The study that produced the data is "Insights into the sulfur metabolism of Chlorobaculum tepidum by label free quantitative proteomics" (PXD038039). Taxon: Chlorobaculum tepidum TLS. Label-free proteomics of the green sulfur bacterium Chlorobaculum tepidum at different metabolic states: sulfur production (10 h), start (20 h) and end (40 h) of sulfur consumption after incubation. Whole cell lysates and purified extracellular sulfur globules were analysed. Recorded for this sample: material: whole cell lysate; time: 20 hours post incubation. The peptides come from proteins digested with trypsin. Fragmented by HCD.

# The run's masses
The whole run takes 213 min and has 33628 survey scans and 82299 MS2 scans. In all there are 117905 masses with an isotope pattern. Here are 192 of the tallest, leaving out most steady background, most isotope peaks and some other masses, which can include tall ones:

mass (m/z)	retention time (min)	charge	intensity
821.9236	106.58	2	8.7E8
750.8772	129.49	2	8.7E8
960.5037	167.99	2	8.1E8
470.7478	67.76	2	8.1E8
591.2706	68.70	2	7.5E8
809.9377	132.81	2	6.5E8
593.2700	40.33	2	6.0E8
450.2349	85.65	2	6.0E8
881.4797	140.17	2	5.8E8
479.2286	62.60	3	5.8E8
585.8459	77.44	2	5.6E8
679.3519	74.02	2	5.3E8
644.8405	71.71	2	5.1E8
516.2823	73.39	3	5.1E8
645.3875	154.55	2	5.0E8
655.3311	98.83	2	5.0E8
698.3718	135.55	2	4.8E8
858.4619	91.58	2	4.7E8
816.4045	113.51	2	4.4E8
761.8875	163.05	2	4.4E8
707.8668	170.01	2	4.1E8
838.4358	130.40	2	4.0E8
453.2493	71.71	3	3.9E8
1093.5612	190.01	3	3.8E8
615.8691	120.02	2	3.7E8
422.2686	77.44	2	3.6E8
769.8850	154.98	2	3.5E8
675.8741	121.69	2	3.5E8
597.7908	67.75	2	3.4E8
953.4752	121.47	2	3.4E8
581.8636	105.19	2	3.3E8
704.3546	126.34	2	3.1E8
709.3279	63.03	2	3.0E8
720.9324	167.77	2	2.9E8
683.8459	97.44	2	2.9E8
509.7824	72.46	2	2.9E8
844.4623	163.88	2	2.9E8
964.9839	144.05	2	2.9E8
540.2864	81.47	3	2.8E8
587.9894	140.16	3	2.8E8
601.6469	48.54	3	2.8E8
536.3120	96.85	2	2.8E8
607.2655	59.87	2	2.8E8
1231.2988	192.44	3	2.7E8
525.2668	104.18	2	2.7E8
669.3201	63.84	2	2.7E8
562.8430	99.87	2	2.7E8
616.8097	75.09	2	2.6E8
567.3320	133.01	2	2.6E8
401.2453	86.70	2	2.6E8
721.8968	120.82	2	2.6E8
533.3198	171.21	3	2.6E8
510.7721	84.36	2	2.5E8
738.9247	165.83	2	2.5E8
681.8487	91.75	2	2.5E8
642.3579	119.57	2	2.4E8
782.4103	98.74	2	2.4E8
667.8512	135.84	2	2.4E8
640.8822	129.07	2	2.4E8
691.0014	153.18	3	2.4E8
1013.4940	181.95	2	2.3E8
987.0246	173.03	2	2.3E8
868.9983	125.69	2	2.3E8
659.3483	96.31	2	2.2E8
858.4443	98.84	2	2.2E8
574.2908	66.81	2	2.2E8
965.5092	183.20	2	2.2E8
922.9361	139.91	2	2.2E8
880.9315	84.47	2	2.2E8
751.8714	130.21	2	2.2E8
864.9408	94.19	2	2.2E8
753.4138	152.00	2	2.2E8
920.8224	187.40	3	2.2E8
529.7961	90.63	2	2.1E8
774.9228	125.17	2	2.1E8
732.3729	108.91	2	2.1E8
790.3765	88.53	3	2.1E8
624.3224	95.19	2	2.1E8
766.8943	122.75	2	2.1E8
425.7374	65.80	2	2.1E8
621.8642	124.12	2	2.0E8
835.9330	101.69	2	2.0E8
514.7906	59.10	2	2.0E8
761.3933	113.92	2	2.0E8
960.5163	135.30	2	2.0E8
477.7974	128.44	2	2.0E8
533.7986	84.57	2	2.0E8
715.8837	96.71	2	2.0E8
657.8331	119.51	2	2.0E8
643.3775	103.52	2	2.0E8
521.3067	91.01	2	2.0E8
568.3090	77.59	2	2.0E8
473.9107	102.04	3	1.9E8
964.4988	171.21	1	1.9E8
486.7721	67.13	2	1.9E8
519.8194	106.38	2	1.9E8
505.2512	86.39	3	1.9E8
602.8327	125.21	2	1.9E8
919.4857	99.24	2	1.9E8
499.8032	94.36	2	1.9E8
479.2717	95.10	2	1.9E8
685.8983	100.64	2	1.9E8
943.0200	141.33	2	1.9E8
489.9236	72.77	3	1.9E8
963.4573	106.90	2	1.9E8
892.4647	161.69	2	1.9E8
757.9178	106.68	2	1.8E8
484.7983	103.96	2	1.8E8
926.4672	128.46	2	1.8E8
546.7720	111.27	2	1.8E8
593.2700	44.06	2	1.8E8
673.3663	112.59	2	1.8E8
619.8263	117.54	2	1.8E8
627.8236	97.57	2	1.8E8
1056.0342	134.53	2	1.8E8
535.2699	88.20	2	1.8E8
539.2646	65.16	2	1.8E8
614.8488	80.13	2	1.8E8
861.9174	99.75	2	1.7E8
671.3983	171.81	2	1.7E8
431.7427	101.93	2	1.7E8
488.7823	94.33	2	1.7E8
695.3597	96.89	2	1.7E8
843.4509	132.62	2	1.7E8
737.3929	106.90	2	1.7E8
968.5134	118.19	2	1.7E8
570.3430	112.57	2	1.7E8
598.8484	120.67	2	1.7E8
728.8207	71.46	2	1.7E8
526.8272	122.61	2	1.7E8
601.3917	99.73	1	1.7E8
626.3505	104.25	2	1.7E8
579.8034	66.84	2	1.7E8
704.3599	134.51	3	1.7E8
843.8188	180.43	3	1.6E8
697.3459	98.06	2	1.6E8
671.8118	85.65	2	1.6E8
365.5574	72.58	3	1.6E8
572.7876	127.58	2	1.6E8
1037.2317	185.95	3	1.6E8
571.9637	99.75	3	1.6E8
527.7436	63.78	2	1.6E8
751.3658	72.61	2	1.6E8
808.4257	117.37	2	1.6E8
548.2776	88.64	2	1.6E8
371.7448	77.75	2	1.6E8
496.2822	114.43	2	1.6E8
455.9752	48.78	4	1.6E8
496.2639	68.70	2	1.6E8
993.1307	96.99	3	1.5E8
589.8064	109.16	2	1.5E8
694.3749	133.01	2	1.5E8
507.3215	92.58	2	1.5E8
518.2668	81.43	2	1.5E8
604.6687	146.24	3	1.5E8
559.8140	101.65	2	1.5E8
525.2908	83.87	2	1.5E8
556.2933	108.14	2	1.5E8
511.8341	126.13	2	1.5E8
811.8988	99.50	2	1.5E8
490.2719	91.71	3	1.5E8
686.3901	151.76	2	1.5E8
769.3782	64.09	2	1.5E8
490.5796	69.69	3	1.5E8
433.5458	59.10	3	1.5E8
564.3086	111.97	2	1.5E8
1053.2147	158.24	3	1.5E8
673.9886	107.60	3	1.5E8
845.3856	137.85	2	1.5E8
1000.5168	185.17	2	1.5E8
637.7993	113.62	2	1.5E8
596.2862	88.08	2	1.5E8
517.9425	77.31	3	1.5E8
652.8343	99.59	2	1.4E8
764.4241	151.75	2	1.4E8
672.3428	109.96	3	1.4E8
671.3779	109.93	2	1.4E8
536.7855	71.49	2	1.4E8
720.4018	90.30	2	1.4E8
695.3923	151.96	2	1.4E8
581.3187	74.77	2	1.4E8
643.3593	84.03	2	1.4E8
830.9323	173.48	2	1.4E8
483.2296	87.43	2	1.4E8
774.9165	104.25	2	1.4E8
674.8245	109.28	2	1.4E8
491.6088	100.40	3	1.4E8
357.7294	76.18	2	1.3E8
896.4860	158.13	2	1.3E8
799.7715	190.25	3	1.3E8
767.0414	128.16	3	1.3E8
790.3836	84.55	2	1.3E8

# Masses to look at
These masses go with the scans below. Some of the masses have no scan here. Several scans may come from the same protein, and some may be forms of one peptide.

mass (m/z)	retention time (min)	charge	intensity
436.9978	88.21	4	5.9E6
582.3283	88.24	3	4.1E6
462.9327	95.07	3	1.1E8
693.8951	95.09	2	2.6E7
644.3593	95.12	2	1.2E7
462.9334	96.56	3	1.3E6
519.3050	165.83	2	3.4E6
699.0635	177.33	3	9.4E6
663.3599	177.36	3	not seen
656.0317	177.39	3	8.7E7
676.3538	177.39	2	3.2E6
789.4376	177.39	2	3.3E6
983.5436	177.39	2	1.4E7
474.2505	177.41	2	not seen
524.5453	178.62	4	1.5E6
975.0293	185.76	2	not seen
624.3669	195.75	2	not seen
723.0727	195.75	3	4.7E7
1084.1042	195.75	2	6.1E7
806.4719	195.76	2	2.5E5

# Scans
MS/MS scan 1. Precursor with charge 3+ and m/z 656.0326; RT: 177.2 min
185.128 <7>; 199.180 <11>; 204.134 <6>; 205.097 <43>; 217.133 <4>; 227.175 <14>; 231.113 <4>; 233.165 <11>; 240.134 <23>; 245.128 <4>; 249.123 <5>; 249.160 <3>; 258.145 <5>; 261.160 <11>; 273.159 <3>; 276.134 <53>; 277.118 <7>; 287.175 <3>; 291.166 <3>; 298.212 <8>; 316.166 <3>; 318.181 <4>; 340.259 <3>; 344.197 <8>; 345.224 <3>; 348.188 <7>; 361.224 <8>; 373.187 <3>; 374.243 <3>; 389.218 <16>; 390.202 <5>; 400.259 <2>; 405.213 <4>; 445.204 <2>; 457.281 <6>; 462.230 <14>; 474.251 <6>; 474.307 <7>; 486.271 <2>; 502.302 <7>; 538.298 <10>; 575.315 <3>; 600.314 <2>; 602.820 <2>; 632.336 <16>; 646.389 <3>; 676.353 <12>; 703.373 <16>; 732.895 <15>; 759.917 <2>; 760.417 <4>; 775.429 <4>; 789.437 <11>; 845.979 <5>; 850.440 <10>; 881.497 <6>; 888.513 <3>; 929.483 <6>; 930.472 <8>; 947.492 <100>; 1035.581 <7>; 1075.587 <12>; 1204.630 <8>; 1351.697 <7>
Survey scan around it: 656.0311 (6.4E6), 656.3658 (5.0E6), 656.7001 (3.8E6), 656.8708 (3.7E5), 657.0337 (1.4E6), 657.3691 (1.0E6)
Peak identities:
* 185.128 = int(AL)
* 199.180 = int(LL-CO)
* 204.134 = y2+
* 205.097 = b2+
* 217.133 = int(PF-CO)
* 227.175 = int(LL)
* 233.165 = int(LF-CO)
* 240.134 = int(EK-H2O)
* 245.128 = int(PF)
* 249.123 = int(FE-CO)
* 258.145 = int(EK)
* 261.160 = int(LF)
* 276.134 = b3+
* 277.118 = int(FE)
* 291.166 = y3+
* 298.212 = int(ALL)
* 316.166 = int(PFA)
* 340.259 = int(LLL)
* 348.188 = y4+
* 361.224 = a4+
* 373.187 = int(PFAG)
* 374.243 = int(LLF)
* 389.218 = b4+
* 390.202 = int(LFE)
* 405.213 = int(FEK)
* 445.204 = y5-NH3+
* 462.230 = y5+
* 474.251 = y10++
* 474.307 = a5+
* 486.271 = int(PFAGI)
* 502.302 = b5+
* 538.298 = y11++
* 575.315 = y6+
* 600.314 = int(PFAGIN)
* 602.820 = y12++
* 632.336 = y7+
* 676.353 = y13++
* 703.373 = y8+
* 732.895 = y14++
* 789.437 = y15++
* 845.979 = y16++
* 850.440 = y9+
* 881.497 = y17++
* 929.483 = y10-H2O+
* 930.472 = y10-NH3+
* 947.492 = y10+
* 1075.587 = y11+
* 1204.630 = y12+
* 1351.697 = y13+
Ranked matches:
1. GFALLLFEKPFAGINGSGK, 99%
Source protein: Glutamine synthetase (glnA, Q8KCK4)

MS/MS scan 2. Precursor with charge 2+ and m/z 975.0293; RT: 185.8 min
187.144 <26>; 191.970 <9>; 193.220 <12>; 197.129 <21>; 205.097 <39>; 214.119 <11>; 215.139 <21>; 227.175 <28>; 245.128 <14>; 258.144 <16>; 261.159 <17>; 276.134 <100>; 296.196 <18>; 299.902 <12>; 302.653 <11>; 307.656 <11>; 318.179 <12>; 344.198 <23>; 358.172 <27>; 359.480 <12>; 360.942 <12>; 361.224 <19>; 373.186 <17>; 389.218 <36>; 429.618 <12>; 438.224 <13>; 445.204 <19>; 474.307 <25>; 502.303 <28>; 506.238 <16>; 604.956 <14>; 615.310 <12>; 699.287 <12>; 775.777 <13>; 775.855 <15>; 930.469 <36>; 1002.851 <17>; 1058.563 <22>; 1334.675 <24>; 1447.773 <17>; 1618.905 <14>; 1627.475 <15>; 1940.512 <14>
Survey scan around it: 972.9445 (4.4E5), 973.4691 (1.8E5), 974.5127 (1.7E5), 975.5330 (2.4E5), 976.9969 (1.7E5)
Peak identities:
* 205.097 = b2+
* 276.134 = b3+
* 361.224 = a4+
* 373.186 = int(PFAG)
* 389.218 = b4+
* 445.204 = y5+
* 474.307 = a5+
* 502.303 = b5+
* 615.310 = y7+
* 930.469 = y10+
* 1058.563 = y11+
* 1334.675 = y13+
Ranked matches:
1. GFALLLFEKPFAGIN[-17.0265]GSGK, 40%
Source protein: Glutamine synthetase (glnA, Q8KCK4), if the peptide is right

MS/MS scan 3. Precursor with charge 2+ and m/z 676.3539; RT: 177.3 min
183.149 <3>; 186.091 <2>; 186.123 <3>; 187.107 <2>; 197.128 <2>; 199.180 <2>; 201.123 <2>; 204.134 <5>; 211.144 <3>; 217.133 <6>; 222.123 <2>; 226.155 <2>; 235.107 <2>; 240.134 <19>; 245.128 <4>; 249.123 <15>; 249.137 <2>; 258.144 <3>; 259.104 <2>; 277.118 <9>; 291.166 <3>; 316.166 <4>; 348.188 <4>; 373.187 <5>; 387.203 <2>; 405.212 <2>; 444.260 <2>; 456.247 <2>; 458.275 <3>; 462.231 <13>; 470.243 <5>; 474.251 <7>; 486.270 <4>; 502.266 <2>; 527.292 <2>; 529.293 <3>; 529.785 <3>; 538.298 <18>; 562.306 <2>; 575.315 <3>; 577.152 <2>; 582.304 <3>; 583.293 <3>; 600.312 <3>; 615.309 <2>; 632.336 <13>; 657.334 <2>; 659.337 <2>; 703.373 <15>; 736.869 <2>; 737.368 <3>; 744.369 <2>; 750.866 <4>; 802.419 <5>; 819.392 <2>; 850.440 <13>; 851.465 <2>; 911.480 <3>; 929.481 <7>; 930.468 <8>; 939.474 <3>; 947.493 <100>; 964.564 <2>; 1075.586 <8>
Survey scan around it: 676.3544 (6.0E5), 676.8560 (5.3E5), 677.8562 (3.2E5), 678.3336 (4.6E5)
Relative to scan 1, this peptide measures about 614.38 Da lighter. The two peak together, so the shorter may have broken off the longer in the ion source. Shared peaks include scan 1's y6+, y7+, y8+, y9+, y10+, y10++, y11+ and y11++.
Peak identities:
* 186.123 = y2-H2O+
* 187.107 = y2-NH3+
* 204.134 = y2+
* 217.133 = int(PF-CO)
* 226.155 = int(KP)
* 240.134 = int(EK-H2O)
* 245.128 = int(PF)
* 249.123 = a2+
* 258.144 = int(EK)
* 259.104 = int(NGS)
* 277.118 = b2+
* 291.166 = y3+
* 316.166 = int(PFA)
* 348.188 = y4+
* 373.187 = int(PFAG)
* 387.203 = b3-H2O+
* 405.212 = b3+
* 444.260 = int(KPFA)
* 462.231 = y5+
* 474.251 = y10++
* 486.270 = int(PFAGI)
* 502.266 = b4+
* 529.293 = y11-H2O++
* 529.785 = y11-NH3++
* 538.298 = y11++
* 575.315 = y6+
* 600.312 = int(PFAGIN)
* 615.309 = y7-NH3+
* 632.336 = y7+
* 703.373 = y8+
* 850.440 = y9+
* 929.481 = y10-H2O+
* 930.468 = y10-NH3+
* 947.493 = y10+
* 1075.586 = y11+
Ranked matches:
1. FEKPFAGINGSGK, 99%
Source protein: Glutamine synthetase (glnA, Q8KCK4)

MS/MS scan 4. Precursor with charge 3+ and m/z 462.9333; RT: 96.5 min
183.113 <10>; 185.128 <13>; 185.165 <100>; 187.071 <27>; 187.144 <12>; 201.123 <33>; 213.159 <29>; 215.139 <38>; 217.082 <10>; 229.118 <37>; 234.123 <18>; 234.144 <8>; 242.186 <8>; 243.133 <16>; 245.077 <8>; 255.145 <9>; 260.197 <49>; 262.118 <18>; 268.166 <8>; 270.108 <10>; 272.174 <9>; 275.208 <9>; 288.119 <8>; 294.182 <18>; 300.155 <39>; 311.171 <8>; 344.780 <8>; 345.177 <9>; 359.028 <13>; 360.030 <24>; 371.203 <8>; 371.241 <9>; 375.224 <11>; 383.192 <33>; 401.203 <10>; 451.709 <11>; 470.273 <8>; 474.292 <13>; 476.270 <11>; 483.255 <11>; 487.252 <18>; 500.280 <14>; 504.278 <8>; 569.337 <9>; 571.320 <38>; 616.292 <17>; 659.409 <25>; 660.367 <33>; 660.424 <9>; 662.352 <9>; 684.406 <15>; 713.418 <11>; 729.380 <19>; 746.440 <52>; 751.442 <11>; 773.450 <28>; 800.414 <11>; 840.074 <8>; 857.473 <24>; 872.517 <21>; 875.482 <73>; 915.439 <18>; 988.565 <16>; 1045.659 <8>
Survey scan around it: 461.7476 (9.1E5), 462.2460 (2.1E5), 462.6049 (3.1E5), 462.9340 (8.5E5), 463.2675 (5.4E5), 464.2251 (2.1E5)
Peak identities:
* 185.165 = a2+
* 213.159 = b2+
* 242.186 = y2-H2O+
* 260.197 = y2+
* 300.155 = int(LDA)
* 375.224 = y3+
* 401.203 = int(AIES)
* 474.292 = y4+
* 659.409 = y6+
* 746.440 = y7+
* 857.473 = y8-H2O+
* 875.482 = y8+
* 988.565 = y9+
Ranked matches:
1. VLDAIESGKVDLK, 99%
Source protein: Glutamine synthetase (glnA, Q8KCK4)

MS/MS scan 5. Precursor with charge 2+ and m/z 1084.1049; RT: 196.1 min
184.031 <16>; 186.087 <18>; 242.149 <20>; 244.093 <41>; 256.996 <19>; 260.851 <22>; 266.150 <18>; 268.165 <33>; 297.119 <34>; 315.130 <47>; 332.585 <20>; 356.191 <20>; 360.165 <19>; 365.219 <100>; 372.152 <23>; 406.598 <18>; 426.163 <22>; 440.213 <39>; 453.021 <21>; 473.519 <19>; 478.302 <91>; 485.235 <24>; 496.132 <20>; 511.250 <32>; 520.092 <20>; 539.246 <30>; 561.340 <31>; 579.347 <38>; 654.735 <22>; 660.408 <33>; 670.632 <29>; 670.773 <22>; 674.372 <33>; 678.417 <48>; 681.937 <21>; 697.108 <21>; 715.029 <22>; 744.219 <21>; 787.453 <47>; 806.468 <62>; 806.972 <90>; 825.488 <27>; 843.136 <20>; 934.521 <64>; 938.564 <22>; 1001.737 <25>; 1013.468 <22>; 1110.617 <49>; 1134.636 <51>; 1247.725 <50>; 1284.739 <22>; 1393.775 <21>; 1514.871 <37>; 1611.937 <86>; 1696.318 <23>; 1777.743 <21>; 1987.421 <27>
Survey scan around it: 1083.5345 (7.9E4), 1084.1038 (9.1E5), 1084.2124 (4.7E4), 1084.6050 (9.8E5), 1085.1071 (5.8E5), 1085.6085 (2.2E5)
Peak identities:
* 242.149 = b3+
* 266.150 = int(APP)
* 268.165 = int(PAV)
* 297.119 = int(ANE-H2O)
* 315.130 = int(ANE)
* 356.191 = b4+
* 365.219 = int(PPAV)
* 372.152 = int(GANE)
* 478.302 = int(PPAVI)
* 485.235 = b5+
* 539.246 = b6-NH3+
* 579.347 = int(PPAVIT)
* 674.372 = y6+
* 787.453 = y7+
* 806.468 = y15++
* 806.972 = y15++ M+1
* 934.521 = y8+
* 1247.725 = y11+
* 1514.871 = y14+
* 1611.937 = y15+
Ranked matches:
1. LGANEAPPAVITVFLGDLLEK, 99%
Source protein: Glutamine synthetase (glnA, Q8KCK4)

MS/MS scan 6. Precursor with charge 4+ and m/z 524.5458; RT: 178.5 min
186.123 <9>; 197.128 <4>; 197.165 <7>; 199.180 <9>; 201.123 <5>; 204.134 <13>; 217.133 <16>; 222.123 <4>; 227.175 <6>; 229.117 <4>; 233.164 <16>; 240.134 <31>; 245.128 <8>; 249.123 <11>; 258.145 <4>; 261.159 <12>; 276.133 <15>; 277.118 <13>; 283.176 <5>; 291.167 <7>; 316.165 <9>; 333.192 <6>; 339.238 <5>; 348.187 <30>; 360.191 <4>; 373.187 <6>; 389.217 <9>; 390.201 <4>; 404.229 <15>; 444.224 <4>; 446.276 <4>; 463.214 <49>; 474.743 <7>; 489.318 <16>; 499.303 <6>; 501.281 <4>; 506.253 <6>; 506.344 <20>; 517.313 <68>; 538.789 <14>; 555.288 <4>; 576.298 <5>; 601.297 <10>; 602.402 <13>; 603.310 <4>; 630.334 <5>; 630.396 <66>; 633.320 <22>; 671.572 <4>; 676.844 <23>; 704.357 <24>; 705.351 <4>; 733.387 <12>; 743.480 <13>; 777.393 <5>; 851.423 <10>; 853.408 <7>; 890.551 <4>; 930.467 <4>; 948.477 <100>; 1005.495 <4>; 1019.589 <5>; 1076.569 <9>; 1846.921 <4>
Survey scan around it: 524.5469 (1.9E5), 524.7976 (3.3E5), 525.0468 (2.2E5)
Against scan 1, the neutral mass is about 129.08 Da heavier. Shared peaks include scan 1's y2+, y3+ and y4+. Moved by the same mass, divided by the ion's charge: that scan's y10+ to 1076.569 (y11+ here), y10++ to 538.789 (y11++ here).
Peak identities:
* 186.123 = b2+
* 199.180 = int(LL-CO)
* 201.123 = int(IN[+0.9840]-CO)
* 204.134 = y2+
* 217.133 = int(PF-CO)
* 227.175 = int(LL)
* 229.117 = int(IN[+0.9840])
* 233.164 = int(LF-CO)
* 240.134 = int(EK-H2O)
* 245.128 = int(PF)
* 249.123 = int(FE-CO)
* 258.145 = int(EK)
* 261.159 = int(LF)
* 276.133 = int(GFA)
* 277.118 = int(FE)
* 291.167 = y3+
* 316.165 = b3-NH3+
* 333.192 = b3+
* 348.187 = y4+
* 373.187 = int(PFAG)
* 389.217 = int(GFAL)
* 390.201 = int(LFE)
* 404.229 = b4+
* 463.214 = y5+
* 474.743 = y10++
* 489.318 = a5+
* 499.303 = b5-H2O+
* 517.313 = b5+
* 538.789 = y11++
* 576.298 = y6+
* 601.297 = int(PFAGIN[+0.9840])
* 602.402 = a6+
* 603.310 = y12++
* 630.396 = b6+
* 633.320 = y7+
* 676.844 = y13++
* 704.357 = y8+
* 733.387 = y14++
* 743.480 = b7+
* 851.423 = y9+
* 890.551 = b8+
* 930.467 = y10-H2O+
* 948.477 = y10+
* 1019.589 = b9+
* 1076.569 = y11+
Ranked matches:
1. KGFALLLFEKPFAGIN[+0.9840]GSGK, 99%
Source protein: Glutamine synthetase (glnA, Q8KCK4)

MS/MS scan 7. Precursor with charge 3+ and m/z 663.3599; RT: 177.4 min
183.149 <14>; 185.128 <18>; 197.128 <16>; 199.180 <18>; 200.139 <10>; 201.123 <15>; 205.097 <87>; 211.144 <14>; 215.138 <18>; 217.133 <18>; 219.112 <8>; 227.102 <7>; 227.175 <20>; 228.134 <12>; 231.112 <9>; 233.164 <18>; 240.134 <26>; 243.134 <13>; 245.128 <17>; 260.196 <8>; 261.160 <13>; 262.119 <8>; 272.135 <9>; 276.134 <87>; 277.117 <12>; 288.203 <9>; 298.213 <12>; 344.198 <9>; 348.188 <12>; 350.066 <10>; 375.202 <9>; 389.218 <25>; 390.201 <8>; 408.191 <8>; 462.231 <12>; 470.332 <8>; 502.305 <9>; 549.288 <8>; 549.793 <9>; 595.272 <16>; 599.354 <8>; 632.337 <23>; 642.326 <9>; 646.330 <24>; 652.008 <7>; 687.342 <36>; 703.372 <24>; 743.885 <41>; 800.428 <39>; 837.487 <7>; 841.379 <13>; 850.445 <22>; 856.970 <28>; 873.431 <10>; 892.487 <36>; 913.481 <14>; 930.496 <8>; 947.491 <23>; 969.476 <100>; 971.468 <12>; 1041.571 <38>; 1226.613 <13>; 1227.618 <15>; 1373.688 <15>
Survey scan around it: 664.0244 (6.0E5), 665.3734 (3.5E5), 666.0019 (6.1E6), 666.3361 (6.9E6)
Compared with scan 1, this peptide measures about 21.98 Da heavier. Shared peaks include that scan's b4+, b5+, y4+, y5+, y7+, y8+, y9+ and y10+. Shifted by that mass, divided by the ion's charge: scan 1's y12+ to 1226.613, y13+ to 1373.688, y13++ to 687.342, y14++ to 743.885, y15++ to 800.428.
Peak identities:
* 185.128 = int(AL)
* 199.180 = int(LL-CO)
* 200.139 = int(IN-CO)
* 205.097 = b2+
* 217.133 = int(PF-CO)
* 219.112 = int(FA)
* 227.175 = int(LL)
* 228.134 = int(IN)
* 233.164 = int(LF-CO)
* 245.128 = int(PF)
* 261.160 = int(LF)
* 276.134 = b3+
* 298.213 = int(ALL)
* 348.188 = y4+
* 389.218 = b4+
* 462.231 = y5+
* 502.305 = b5+
* 632.337 = y7+
* 687.342 = y13++
* 703.372 = y8+
* 743.885 = y14++
* 800.428 = y15++
* 850.445 = y9+
* 856.970 = y16++
* 892.487 = y17++
* 913.481 = b8+
* 947.491 = y10+
* 1041.571 = b9+
* 1226.613 = y12+
* 1227.618 = y12+ M+1
* 1373.688 = y13+
Ranked matches:
1. GFALLLFEKPFAGINGSGK, carrying a sodium ion in place of a proton (+21.982 Da) at an undetermined site, 90%
Source protein: Glutamine synthetase (glnA, Q8KCK4)

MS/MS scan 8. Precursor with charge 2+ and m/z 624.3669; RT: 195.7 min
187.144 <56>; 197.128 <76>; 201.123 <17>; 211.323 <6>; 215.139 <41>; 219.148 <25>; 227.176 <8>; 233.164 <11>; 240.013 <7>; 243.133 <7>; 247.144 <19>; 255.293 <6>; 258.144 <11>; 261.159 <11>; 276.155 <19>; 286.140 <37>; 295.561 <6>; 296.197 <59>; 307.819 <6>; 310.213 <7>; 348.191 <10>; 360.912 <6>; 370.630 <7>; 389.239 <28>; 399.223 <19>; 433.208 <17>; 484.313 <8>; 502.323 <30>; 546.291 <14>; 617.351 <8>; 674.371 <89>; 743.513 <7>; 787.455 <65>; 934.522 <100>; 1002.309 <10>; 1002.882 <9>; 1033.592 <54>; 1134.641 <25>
Against scan 5, the neutral mass is about 919.48 Da lighter. Recurring here: scan 5's y6+, y7+ and y8+.
Peak identities:
* 187.144 = a2+
* 197.128 = b2-H2O+
* 201.123 = int(TV)
* 215.139 = b2+
* 219.148 = int(VF-CO)
* 227.176 = int(LL)
* 233.164 = int(FL-CO)
* 243.133 = int(LE)
* 247.144 = int(VF)
* 258.144 = y2-H2O+
* 261.159 = int(FL)
* 276.155 = y2+
* 286.140 = int(LGD)
* 296.197 = b3-H2O+
* 348.191 = int(TVF)
* 389.239 = y3+
* 399.223 = int(LGDL)
* 433.208 = int(FLGD)
* 484.313 = y4-H2O+
* 502.323 = y4+
* 617.351 = y5+
* 674.371 = y6+
* 787.455 = y7+
* 934.522 = y8+
* 1033.592 = y9+
* 1134.641 = y10+
Ranked matches:
1. ITVFLGDLLEK, 99%
Source protein: Glutamine synthetase (glnA, Q8KCK4)

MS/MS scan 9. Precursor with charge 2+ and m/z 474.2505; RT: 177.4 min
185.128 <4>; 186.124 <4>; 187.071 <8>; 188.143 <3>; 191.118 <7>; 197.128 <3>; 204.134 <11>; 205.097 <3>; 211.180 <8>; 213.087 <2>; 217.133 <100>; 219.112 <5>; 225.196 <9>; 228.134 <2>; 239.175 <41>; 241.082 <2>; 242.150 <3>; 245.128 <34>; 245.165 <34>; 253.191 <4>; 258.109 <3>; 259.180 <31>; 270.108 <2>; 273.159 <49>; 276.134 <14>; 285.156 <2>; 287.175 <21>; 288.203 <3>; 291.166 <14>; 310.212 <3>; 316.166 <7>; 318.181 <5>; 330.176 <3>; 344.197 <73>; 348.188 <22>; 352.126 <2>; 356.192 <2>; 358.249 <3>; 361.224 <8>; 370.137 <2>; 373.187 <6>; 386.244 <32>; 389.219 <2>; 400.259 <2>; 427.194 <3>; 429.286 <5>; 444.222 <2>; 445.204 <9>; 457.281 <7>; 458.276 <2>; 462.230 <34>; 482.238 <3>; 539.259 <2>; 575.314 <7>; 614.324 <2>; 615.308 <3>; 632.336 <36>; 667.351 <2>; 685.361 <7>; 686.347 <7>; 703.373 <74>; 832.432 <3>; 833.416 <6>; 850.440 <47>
Against scan 3, this peptide measures about 404.21 Da lighter. Shared peaks include that scan's y2+, y3+, y4+, y5+, y6+, y7+, y8+ and y9+.
Peak identities:
* 186.124 = y2-H2O+
* 191.118 = int(FA-CO)
* 204.134 = y2+
* 217.133 = a2+
* 219.112 = int(FA)
* 228.134 = int(IN)
* 242.150 = int(AGI)
* 245.128 = b2+
* 276.134 = int(FAG)
* 285.156 = int(GIN)
* 291.166 = y3+
* 316.166 = b3+
* 330.176 = y4-H2O+
* 348.188 = y4+
* 356.192 = int(AGIN)
* 373.187 = b4+
* 389.219 = int(FAGI)
* 444.222 = y5-H2O+
* 445.204 = y5-NH3+
* 462.230 = y5+
* 575.314 = y6+
* 614.324 = y7-H2O+
* 615.308 = y7-NH3+
* 632.336 = y7+
* 685.361 = y8-H2O+
* 686.347 = y8-NH3+
* 703.373 = y8+
* 832.432 = y9-H2O+
* 833.416 = y9-NH3+
* 850.440 = y9+
Ranked matches:
1. PFAGINGSGK, 99%
Source protein: Glutamine synthetase (glnA, Q8KCK4)

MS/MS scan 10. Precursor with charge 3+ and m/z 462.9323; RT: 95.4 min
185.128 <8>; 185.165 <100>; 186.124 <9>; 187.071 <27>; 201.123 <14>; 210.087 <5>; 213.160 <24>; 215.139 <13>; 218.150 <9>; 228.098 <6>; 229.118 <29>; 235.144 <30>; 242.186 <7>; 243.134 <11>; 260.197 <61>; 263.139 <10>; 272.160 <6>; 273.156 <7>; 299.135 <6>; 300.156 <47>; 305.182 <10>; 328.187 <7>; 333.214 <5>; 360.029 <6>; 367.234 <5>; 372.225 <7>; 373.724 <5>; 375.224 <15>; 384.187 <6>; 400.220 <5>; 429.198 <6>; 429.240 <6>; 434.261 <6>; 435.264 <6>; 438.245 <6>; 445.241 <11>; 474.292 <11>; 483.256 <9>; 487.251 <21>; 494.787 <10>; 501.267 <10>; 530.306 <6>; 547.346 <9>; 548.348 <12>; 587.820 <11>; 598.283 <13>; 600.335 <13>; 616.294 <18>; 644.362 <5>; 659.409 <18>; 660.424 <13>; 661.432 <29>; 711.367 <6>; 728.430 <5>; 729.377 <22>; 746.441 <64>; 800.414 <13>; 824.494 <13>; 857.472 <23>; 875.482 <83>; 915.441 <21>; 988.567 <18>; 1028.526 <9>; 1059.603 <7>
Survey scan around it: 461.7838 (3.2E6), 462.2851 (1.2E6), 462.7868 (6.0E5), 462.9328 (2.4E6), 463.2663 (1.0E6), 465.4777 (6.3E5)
The same precursor as scan 4. The peaks in common include that scan's b2+, y2+, y3+, y4+, y6+, y7+, y8+ and y9+.
Peak identities:
* 185.128 = int(AI)
* 185.165 = a2+
* 186.124 = int(GK)
* 187.071 = int(DA)
* 201.123 = int(LD-CO)
* 213.160 = b2+
* 215.139 = int(IE-CO)
* 229.118 = int(LD)
* 242.186 = y2-H2O+
* 243.134 = int(IE)
* 260.197 = y2+
* 273.156 = int(SGK)
* 300.156 = int(LDA)
* 328.187 = b3+
* 372.225 = int(SGKV)
* 373.724 = y7++
* 375.224 = y3+
* 400.220 = int(GKVD)
* 429.198 = int(DAIE)
* 429.240 = y8-H2O++
* 438.245 = y8++
* 474.292 = y4+
* 494.787 = y9++
* 530.306 = y10++
* 587.820 = y11++
* 644.362 = y12++
* 659.409 = y6+
* 728.430 = y7-H2O+
* 746.441 = y7+
* 857.472 = y8-H2O+
* 875.482 = y8+
* 988.567 = y9+
* 1059.603 = y10+
Ranked matches:
1. VLDAIESGKVDLK, 99%
Source protein: Glutamine synthetase (glnA, Q8KCK4)
Another precursor seems to contribute: VYILTSVK [z=2] - b2+ 263.139, y3+ 333.214, y4+ 434.261, y5+ 547.346, y6+ 660.424

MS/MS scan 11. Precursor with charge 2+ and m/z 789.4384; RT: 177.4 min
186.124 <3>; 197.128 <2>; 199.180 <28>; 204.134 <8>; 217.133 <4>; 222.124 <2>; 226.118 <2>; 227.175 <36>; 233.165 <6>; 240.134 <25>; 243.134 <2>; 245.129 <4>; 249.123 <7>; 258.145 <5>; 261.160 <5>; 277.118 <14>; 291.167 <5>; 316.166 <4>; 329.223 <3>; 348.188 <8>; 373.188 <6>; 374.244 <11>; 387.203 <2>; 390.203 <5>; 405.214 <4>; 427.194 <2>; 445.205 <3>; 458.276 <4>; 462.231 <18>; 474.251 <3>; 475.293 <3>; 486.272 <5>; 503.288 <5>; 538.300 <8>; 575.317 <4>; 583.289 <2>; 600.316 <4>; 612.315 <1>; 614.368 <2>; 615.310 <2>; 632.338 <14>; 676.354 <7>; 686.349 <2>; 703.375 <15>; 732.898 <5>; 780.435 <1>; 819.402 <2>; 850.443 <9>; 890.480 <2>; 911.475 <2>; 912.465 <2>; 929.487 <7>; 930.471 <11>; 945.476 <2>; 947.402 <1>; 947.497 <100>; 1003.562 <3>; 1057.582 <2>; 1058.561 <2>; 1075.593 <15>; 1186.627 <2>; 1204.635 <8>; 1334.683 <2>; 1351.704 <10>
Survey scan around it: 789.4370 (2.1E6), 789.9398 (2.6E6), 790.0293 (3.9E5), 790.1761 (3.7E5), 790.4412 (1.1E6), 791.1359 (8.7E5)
Against scan 3, this peptide measures about 226.17 Da heavier. The two peak together, so the shorter may have broken off the longer in the ion source. The peaks in common include scan 3's y6+, y7+, y8+, y9+, y10+, y10++, y11+ and y11++. Moved by the same mass: that scan's b2+ to 503.288 (b4+ here).
Peak identities:
* 186.124 = y2-H2O+
* 199.180 = a2+
* 204.134 = y2+
* 217.133 = int(PF-CO)
* 227.175 = b2+
* 233.165 = int(LF-CO)
* 240.134 = int(EK-H2O)
* 245.129 = int(PF)
* 249.123 = int(FE-CO)
* 258.145 = int(EK)
* 261.160 = int(LF)
* 277.118 = int(FE)
* 291.167 = y3+
* 316.166 = int(PFA)
* 348.188 = y4+
* 373.188 = int(PFAG)
* 374.244 = b3+
* 387.203 = int(FEK-H2O)
* 390.203 = int(LFE)
* 405.214 = int(FEK)
* 445.205 = y5-NH3+
* 462.231 = y5+
* 474.251 = y10++
* 475.293 = a4+
* 486.272 = int(PFAGI)
* 503.288 = b4+
* 538.300 = y11++
* 575.317 = y6+
* 600.316 = int(PFAGIN)
* 615.310 = y7-NH3+
* 632.338 = y7+
* 676.354 = y13++
* 686.349 = y8-NH3+
* 703.375 = y8+
* 732.898 = y14++
* 780.435 = precursor-H2O++
* 850.443 = y9+
* 929.487 = y10-H2O+
* 930.471 = y10-NH3+
* 947.497 = y10+
* 1003.562 = b9+
* 1057.582 = y11-H2O+
* 1058.561 = y11-NH3+
* 1075.593 = y11+
* 1186.627 = y12-H2O+
* 1204.635 = y12+
* 1334.683 = y13-NH3+
* 1351.704 = y13+
Ranked matches:
1. LLFEKPFAGINGSGK, 99%
Source protein: Glutamine synthetase (glnA, Q8KCK4)

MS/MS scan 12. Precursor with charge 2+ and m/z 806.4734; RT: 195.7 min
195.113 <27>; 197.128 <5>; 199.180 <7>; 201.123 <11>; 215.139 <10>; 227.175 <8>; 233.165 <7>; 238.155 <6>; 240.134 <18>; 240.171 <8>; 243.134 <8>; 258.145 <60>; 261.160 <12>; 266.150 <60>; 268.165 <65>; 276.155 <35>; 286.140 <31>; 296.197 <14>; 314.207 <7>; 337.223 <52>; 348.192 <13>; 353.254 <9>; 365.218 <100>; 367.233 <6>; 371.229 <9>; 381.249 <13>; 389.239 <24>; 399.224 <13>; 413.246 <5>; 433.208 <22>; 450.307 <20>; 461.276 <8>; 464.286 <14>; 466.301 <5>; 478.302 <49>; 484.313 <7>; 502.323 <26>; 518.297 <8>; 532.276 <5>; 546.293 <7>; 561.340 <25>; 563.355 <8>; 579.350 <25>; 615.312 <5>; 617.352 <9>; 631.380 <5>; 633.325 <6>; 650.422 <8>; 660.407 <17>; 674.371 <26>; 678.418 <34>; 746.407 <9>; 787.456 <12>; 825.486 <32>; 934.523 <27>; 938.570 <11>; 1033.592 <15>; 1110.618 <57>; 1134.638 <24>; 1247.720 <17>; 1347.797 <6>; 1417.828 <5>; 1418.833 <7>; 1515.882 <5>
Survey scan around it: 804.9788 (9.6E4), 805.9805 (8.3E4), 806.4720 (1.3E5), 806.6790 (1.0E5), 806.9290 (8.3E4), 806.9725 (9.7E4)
Compared with scan 8, the neutral mass is about 364.21 Da heavier. Recurring here: that scan's y3+, y4+, y5+, y6+, y7+, y8+, y9+ and y10+. Moved by the same mass: that scan's b2+ to 579.350 (b6+ here).
Peak identities:
* 195.113 = b2+
* 197.128 = int(IT-H2O)
* 199.180 = int(LL-CO)
* 201.123 = int(TV)
* 215.139 = int(IT)
* 227.175 = int(LL)
* 233.165 = int(FL-CO)
* 238.155 = a3+
* 243.134 = int(LE)
* 258.145 = y2-H2O+
* 261.160 = int(FL)
* 266.150 = b3+
* 268.165 = int(PAV)
* 276.155 = y2+
* 286.140 = int(LGD)
* 296.197 = int(VIT-H2O)
* 314.207 = int(VIT)
* 337.223 = a4+
* 348.192 = int(TVF)
* 365.218 = b4+
* 371.229 = y3-H2O+
* 381.249 = int(PAVI)
* 389.239 = y3+
* 399.224 = int(LGDL)
* 433.208 = int(FLGD)
* 450.307 = a5+
* 461.276 = int(ITVF)
* 478.302 = b5+
* 484.313 = y4-H2O+
* 502.323 = y4+
* 561.340 = b6-H2O+
* 579.350 = b6+
* 617.352 = y5+
* 650.422 = a7+
* 660.407 = b7-H2O+
* 674.371 = y6+
* 678.418 = b7+
* 787.456 = y7+
* 825.486 = b8+
* 934.523 = y8+
* 938.570 = b9+
* 1033.592 = y9+
* 1110.618 = b11+
* 1134.638 = y10+
* 1247.720 = y11+
* 1417.828 = y13+
* 1418.833 = y13+ M+1
Ranked matches:
1. PPAVITVFLGDLLEK, 99%
Source protein: Glutamine synthetase (glnA, Q8KCK4)

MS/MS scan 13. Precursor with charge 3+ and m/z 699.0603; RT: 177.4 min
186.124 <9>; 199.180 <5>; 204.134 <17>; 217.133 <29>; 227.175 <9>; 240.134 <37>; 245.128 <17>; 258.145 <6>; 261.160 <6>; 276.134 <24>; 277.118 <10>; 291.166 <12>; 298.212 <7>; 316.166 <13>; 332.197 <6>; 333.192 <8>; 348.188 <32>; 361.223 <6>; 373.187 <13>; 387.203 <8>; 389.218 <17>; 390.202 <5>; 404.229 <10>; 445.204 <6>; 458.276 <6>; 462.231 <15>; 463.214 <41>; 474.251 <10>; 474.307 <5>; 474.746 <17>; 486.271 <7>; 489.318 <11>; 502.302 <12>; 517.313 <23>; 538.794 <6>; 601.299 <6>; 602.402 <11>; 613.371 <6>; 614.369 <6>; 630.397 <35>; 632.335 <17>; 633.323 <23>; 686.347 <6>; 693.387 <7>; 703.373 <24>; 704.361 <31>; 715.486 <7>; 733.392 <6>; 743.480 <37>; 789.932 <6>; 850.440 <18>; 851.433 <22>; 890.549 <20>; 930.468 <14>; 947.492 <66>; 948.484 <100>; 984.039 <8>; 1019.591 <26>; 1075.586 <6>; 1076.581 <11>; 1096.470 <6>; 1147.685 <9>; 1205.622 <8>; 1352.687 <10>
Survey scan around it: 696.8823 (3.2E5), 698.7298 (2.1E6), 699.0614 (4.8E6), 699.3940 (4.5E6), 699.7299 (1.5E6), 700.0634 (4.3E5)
The same neutral mass as scan 6, at another charge. Shared peaks include that scan's y7+, y8+, y9+, y10+, y10++, y11+, y11++ and y14++.
Peak identities:
* 186.124 = b2+
* 199.180 = int(LL-CO)
* 204.134 = y2+
* 217.133 = int(PF-CO)
* 227.175 = int(LL)
* 240.134 = int(EK-H2O)
* 245.128 = int(PF)
* 258.145 = int(EK)
* 261.160 = int(LF)
* 276.134 = int(GFA)
* 277.118 = int(FE)
* 291.166 = y3+
* 298.212 = int(ALL)
* 316.166 = b3-NH3+
* 332.197 = int(FAL)
* 333.192 = b3+
* 348.188 = y4+
* 373.187 = int(PFAG)
* 387.203 = b4-NH3+
* 389.218 = int(GFAL)
* 390.202 = int(LFE)
* 404.229 = b4+
* 445.204 = y5-H2O+
* 463.214 = y5+
* 474.746 = y10++
* 486.271 = int(PFAGI)
* 489.318 = a5+
* 517.313 = b5+
* 538.794 = y11++
* 601.299 = int(PFAGIN[+0.9840])
* 602.402 = a6+
* 613.371 = b6-NH3+
* 614.369 = b11-NH3++
* 630.397 = b6+
* 633.323 = y7+
* 686.347 = y8-H2O+
* 693.387 = precursor-NH3+++
* 704.361 = y8+
* 715.486 = a7+
* 733.392 = y14++
* 743.480 = b7+
* 789.932 = y15++
* 851.433 = y9+
* 890.549 = b8+
* 930.468 = y10-H2O+
* 948.484 = y10+
* 984.039 = y19++
* 1019.591 = b9+
* 1076.581 = y11+
* 1147.685 = b10+
* 1205.622 = y12+
* 1352.687 = y13+
Ranked matches:
1. KGFALLLFEKPFAGIN[+0.9840]GSGK, 70%
Source protein: Glutamine synthetase (glnA, Q8KCK4), if the peptide is right

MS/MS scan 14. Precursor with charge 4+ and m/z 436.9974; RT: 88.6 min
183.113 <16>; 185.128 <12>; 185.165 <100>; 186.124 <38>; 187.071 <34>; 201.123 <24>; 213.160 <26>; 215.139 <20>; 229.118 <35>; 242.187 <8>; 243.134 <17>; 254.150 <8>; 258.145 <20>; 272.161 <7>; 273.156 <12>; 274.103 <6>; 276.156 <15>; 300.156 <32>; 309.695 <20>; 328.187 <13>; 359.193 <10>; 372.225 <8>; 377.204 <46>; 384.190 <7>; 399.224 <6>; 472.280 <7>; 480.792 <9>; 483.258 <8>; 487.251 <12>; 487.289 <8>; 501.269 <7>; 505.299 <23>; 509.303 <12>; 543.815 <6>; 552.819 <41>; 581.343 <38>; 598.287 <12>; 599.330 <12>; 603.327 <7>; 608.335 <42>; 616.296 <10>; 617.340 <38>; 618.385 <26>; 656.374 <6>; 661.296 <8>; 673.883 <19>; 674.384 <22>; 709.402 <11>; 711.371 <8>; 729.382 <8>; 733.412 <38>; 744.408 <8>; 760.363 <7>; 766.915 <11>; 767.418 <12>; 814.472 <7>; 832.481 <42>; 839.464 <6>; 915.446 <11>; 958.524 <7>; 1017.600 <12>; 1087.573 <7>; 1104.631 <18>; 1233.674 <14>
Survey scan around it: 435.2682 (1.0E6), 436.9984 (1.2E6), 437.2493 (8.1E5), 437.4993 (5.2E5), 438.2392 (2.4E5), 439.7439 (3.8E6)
Compared with scan 4, the neutral mass is about 358.18 Da heavier. Recurring here: scan 4's b2+. Moved by the same mass: that scan's y2+ to 618.385 (y5+ here), y3+ to 733.412 (y6+ here), y4+ to 832.481 (y7+ here), y6+ to 1017.600 (y9+ here), y7+ to 1104.631 (y10+ here).
Peak identities:
* 185.128 = int(AI)
* 185.165 = a2+
* 186.124 = int(GK)
* 187.071 = int(DA)
* 201.123 = int(LD-CO)
* 213.160 = b2+
* 215.139 = int(IE-CO)
* 229.118 = int(LD)
* 242.187 = int(LK)
* 243.134 = int(IE)
* 258.145 = y2-H2O+
* 273.156 = int(SGK)
* 274.103 = int(ESG)
* 276.156 = y2+
* 300.156 = int(LDA)
* 309.695 = y5++
* 328.187 = b3+
* 359.193 = y3-H2O+
* 372.225 = int(SGKV)
* 377.204 = y3+
* 399.224 = b4+
* 472.280 = y8-NH3++
* 480.792 = y8++
* 487.289 = y4-H2O+
* 505.299 = y4+
* 509.303 = y9++
* 543.815 = y10-H2O++
* 552.819 = y10++
* 608.335 = y11-H2O++
* 617.340 = y11++
* 618.385 = y5+
* 673.883 = y12++
* 674.384 = y12++ M+1
* 709.402 = y13++
* 733.412 = y6+
* 766.915 = y14++
* 767.418 = y14++ M+1
* 814.472 = y7-H2O+
* 832.481 = y7+
* 1017.600 = y9+
* 1104.631 = y10+
* 1233.674 = y11+
Ranked matches:
1. VLDAIESGKVDLKTEK, 99%
Source protein: Glutamine synthetase (glnA, Q8KCK4)

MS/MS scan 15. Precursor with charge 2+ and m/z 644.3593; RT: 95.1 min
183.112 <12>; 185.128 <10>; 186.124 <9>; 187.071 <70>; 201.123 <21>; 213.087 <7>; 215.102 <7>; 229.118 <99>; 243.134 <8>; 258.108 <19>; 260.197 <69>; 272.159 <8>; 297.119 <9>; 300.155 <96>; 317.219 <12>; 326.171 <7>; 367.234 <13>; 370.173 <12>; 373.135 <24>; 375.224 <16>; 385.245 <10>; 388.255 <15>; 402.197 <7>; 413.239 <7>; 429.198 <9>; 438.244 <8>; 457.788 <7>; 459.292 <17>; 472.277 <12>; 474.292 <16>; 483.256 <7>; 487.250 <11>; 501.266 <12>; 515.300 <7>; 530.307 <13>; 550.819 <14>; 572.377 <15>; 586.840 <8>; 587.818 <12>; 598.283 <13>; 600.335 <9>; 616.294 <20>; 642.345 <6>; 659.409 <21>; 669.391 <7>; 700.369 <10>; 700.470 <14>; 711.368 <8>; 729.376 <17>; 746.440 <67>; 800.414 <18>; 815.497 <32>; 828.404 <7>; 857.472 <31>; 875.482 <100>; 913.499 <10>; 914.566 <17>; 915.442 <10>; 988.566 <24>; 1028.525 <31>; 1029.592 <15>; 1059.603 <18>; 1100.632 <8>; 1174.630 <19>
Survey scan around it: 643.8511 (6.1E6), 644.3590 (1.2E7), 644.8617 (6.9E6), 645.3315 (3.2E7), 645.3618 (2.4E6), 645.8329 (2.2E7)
Relative to scan 10, this peptide measures about 99.07 Da lighter. The peaks in common include that scan's y6+, y7+, y8+, y8++, y9+, y10+, y10++ and y11++. Shifted by that mass: that scan's b3+ to 229.118 (b2+ here).
Peak identities:
* 185.128 = int(AI)
* 186.124 = int(GK)
* 187.071 = int(DA)
* 201.123 = a2+
* 215.102 = int(VD)
* 229.118 = b2+
* 243.134 = int(IE)
* 260.197 = y2+
* 272.159 = a3+
* 300.155 = b3+
* 375.224 = y3+
* 385.245 = a4+
* 402.197 = int(ESGK)
* 413.239 = b4+
* 429.198 = int(DAIE)
* 438.244 = y8++
* 474.292 = y4+
* 530.307 = y10++
* 587.818 = y11++
* 659.409 = y6+
* 746.440 = y7+
* 857.472 = y8-H2O+
* 875.482 = y8+
* 913.499 = b9+
* 988.566 = y9+
* 1028.525 = b10+
* 1059.603 = y10+
* 1174.630 = y11+
Ranked matches:
1. LDAIESGKVDLK, 99%
Source protein: Glutamine synthetase (glnA, Q8KCK4)

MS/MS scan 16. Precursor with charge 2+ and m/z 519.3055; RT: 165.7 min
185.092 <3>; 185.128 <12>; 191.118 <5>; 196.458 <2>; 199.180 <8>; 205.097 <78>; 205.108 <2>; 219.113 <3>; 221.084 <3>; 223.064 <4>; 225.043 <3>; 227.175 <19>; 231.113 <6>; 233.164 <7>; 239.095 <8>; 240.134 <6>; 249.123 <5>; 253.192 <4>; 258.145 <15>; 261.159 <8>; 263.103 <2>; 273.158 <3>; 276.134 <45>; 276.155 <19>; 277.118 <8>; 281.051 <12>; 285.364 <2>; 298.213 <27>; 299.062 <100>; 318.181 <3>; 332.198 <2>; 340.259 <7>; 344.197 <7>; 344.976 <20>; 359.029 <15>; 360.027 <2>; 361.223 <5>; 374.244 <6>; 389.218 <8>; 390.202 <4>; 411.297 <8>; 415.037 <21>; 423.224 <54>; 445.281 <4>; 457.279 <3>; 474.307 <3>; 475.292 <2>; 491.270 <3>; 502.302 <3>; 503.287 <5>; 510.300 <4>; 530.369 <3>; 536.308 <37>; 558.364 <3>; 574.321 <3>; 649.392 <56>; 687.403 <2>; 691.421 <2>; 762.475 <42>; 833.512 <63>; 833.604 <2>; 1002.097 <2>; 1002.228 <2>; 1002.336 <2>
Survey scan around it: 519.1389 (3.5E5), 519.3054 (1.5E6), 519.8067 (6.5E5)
Against scan 1, the neutral mass is about 928.48 Da lighter. The peaks in common include that scan's b2+, b3+, b4+ and b5+. Shifted by that mass: scan 1's y12+ to 276.155 (y2+ here), y13+ to 423.224 (y3+ here).
Peak identities:
* 185.128 = int(AL)
* 191.118 = int(FA-CO)
* 199.180 = int(LL-CO)
* 205.097 = b2+
* 219.113 = int(FA)
* 227.175 = int(LL)
* 233.164 = int(LF-CO)
* 249.123 = int(FE-CO)
* 258.145 = y2-H2O+
* 261.159 = int(LF)
* 276.134 = b3+
* 276.155 = y2+
* 277.118 = int(FE)
* 298.213 = int(ALL)
* 332.198 = int(FAL)
* 340.259 = int(LLL)
* 361.223 = a4+
* 374.244 = int(LLF)
* 389.218 = b4+
* 390.202 = int(LFE)
* 411.297 = int(ALLL)
* 423.224 = y3+
* 445.281 = int(FALL)
* 474.307 = a5+
* 502.302 = b5+
* 503.287 = int(LLFE)
* 510.300 = precursor-H2O++
* 536.308 = y4+
* 649.392 = y5+
* 762.475 = y6+
* 833.512 = y7+
Ranked matches:
1. GFALLLFEK, 99%
Source protein: Glutamine synthetase (glnA, Q8KCK4)

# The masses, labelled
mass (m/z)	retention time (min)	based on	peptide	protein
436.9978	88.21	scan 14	VLDAIESGKVDLKTEK	glnA
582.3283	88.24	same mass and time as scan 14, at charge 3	VLDAIESGKVDLKTEK	glnA
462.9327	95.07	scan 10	VLDAIESGKVDLK	glnA
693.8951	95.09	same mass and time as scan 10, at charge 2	VLDAIESGKVDLK	glnA
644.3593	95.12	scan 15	LDAIESGKVDLK	glnA
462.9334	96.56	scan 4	VLDAIESGKVDLK	glnA
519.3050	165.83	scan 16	GFALLLFEK	glnA
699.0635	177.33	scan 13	KGFALLLFEKPFAGIN[+0.9840]GSGK (uncertain)	glnA, if the peptide is right
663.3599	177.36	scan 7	GFALLLFEKPFAGINGSGK, carrying a sodium ion in place of a proton (+21.982 Da) at an undetermined site	glnA
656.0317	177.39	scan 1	GFALLLFEKPFAGINGSGK	glnA
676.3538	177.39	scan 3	FEKPFAGINGSGK	glnA
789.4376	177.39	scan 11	LLFEKPFAGINGSGK	glnA
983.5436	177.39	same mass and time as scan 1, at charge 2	GFALLLFEKPFAGINGSGK	glnA
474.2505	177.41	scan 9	PFAGINGSGK	glnA
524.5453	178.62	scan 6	KGFALLLFEKPFAGIN[+0.9840]GSGK	glnA
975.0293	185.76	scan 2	GFALLLFEKPFAGIN[-17.0265]GSGK (only a guess)	glnA, if the peptide is right
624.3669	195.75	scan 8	ITVFLGDLLEK	glnA
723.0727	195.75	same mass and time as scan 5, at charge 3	LGANEAPPAVITVFLGDLLEK	glnA
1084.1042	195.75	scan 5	LGANEAPPAVITVFLGDLLEK	glnA
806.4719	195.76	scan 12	PPAVITVFLGDLLEK	glnA

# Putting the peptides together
- Scans 1, 3, 4, 5, 6, 7, 8, 9, 10, 11, 12, 14, 15 and 16: 12 peptides of Glutamine synthetase (glnA, Q8KCK4). These scans cover residues 309-328 and 386-422 of its 714 residues. Scans 2 and 13 may belong here too.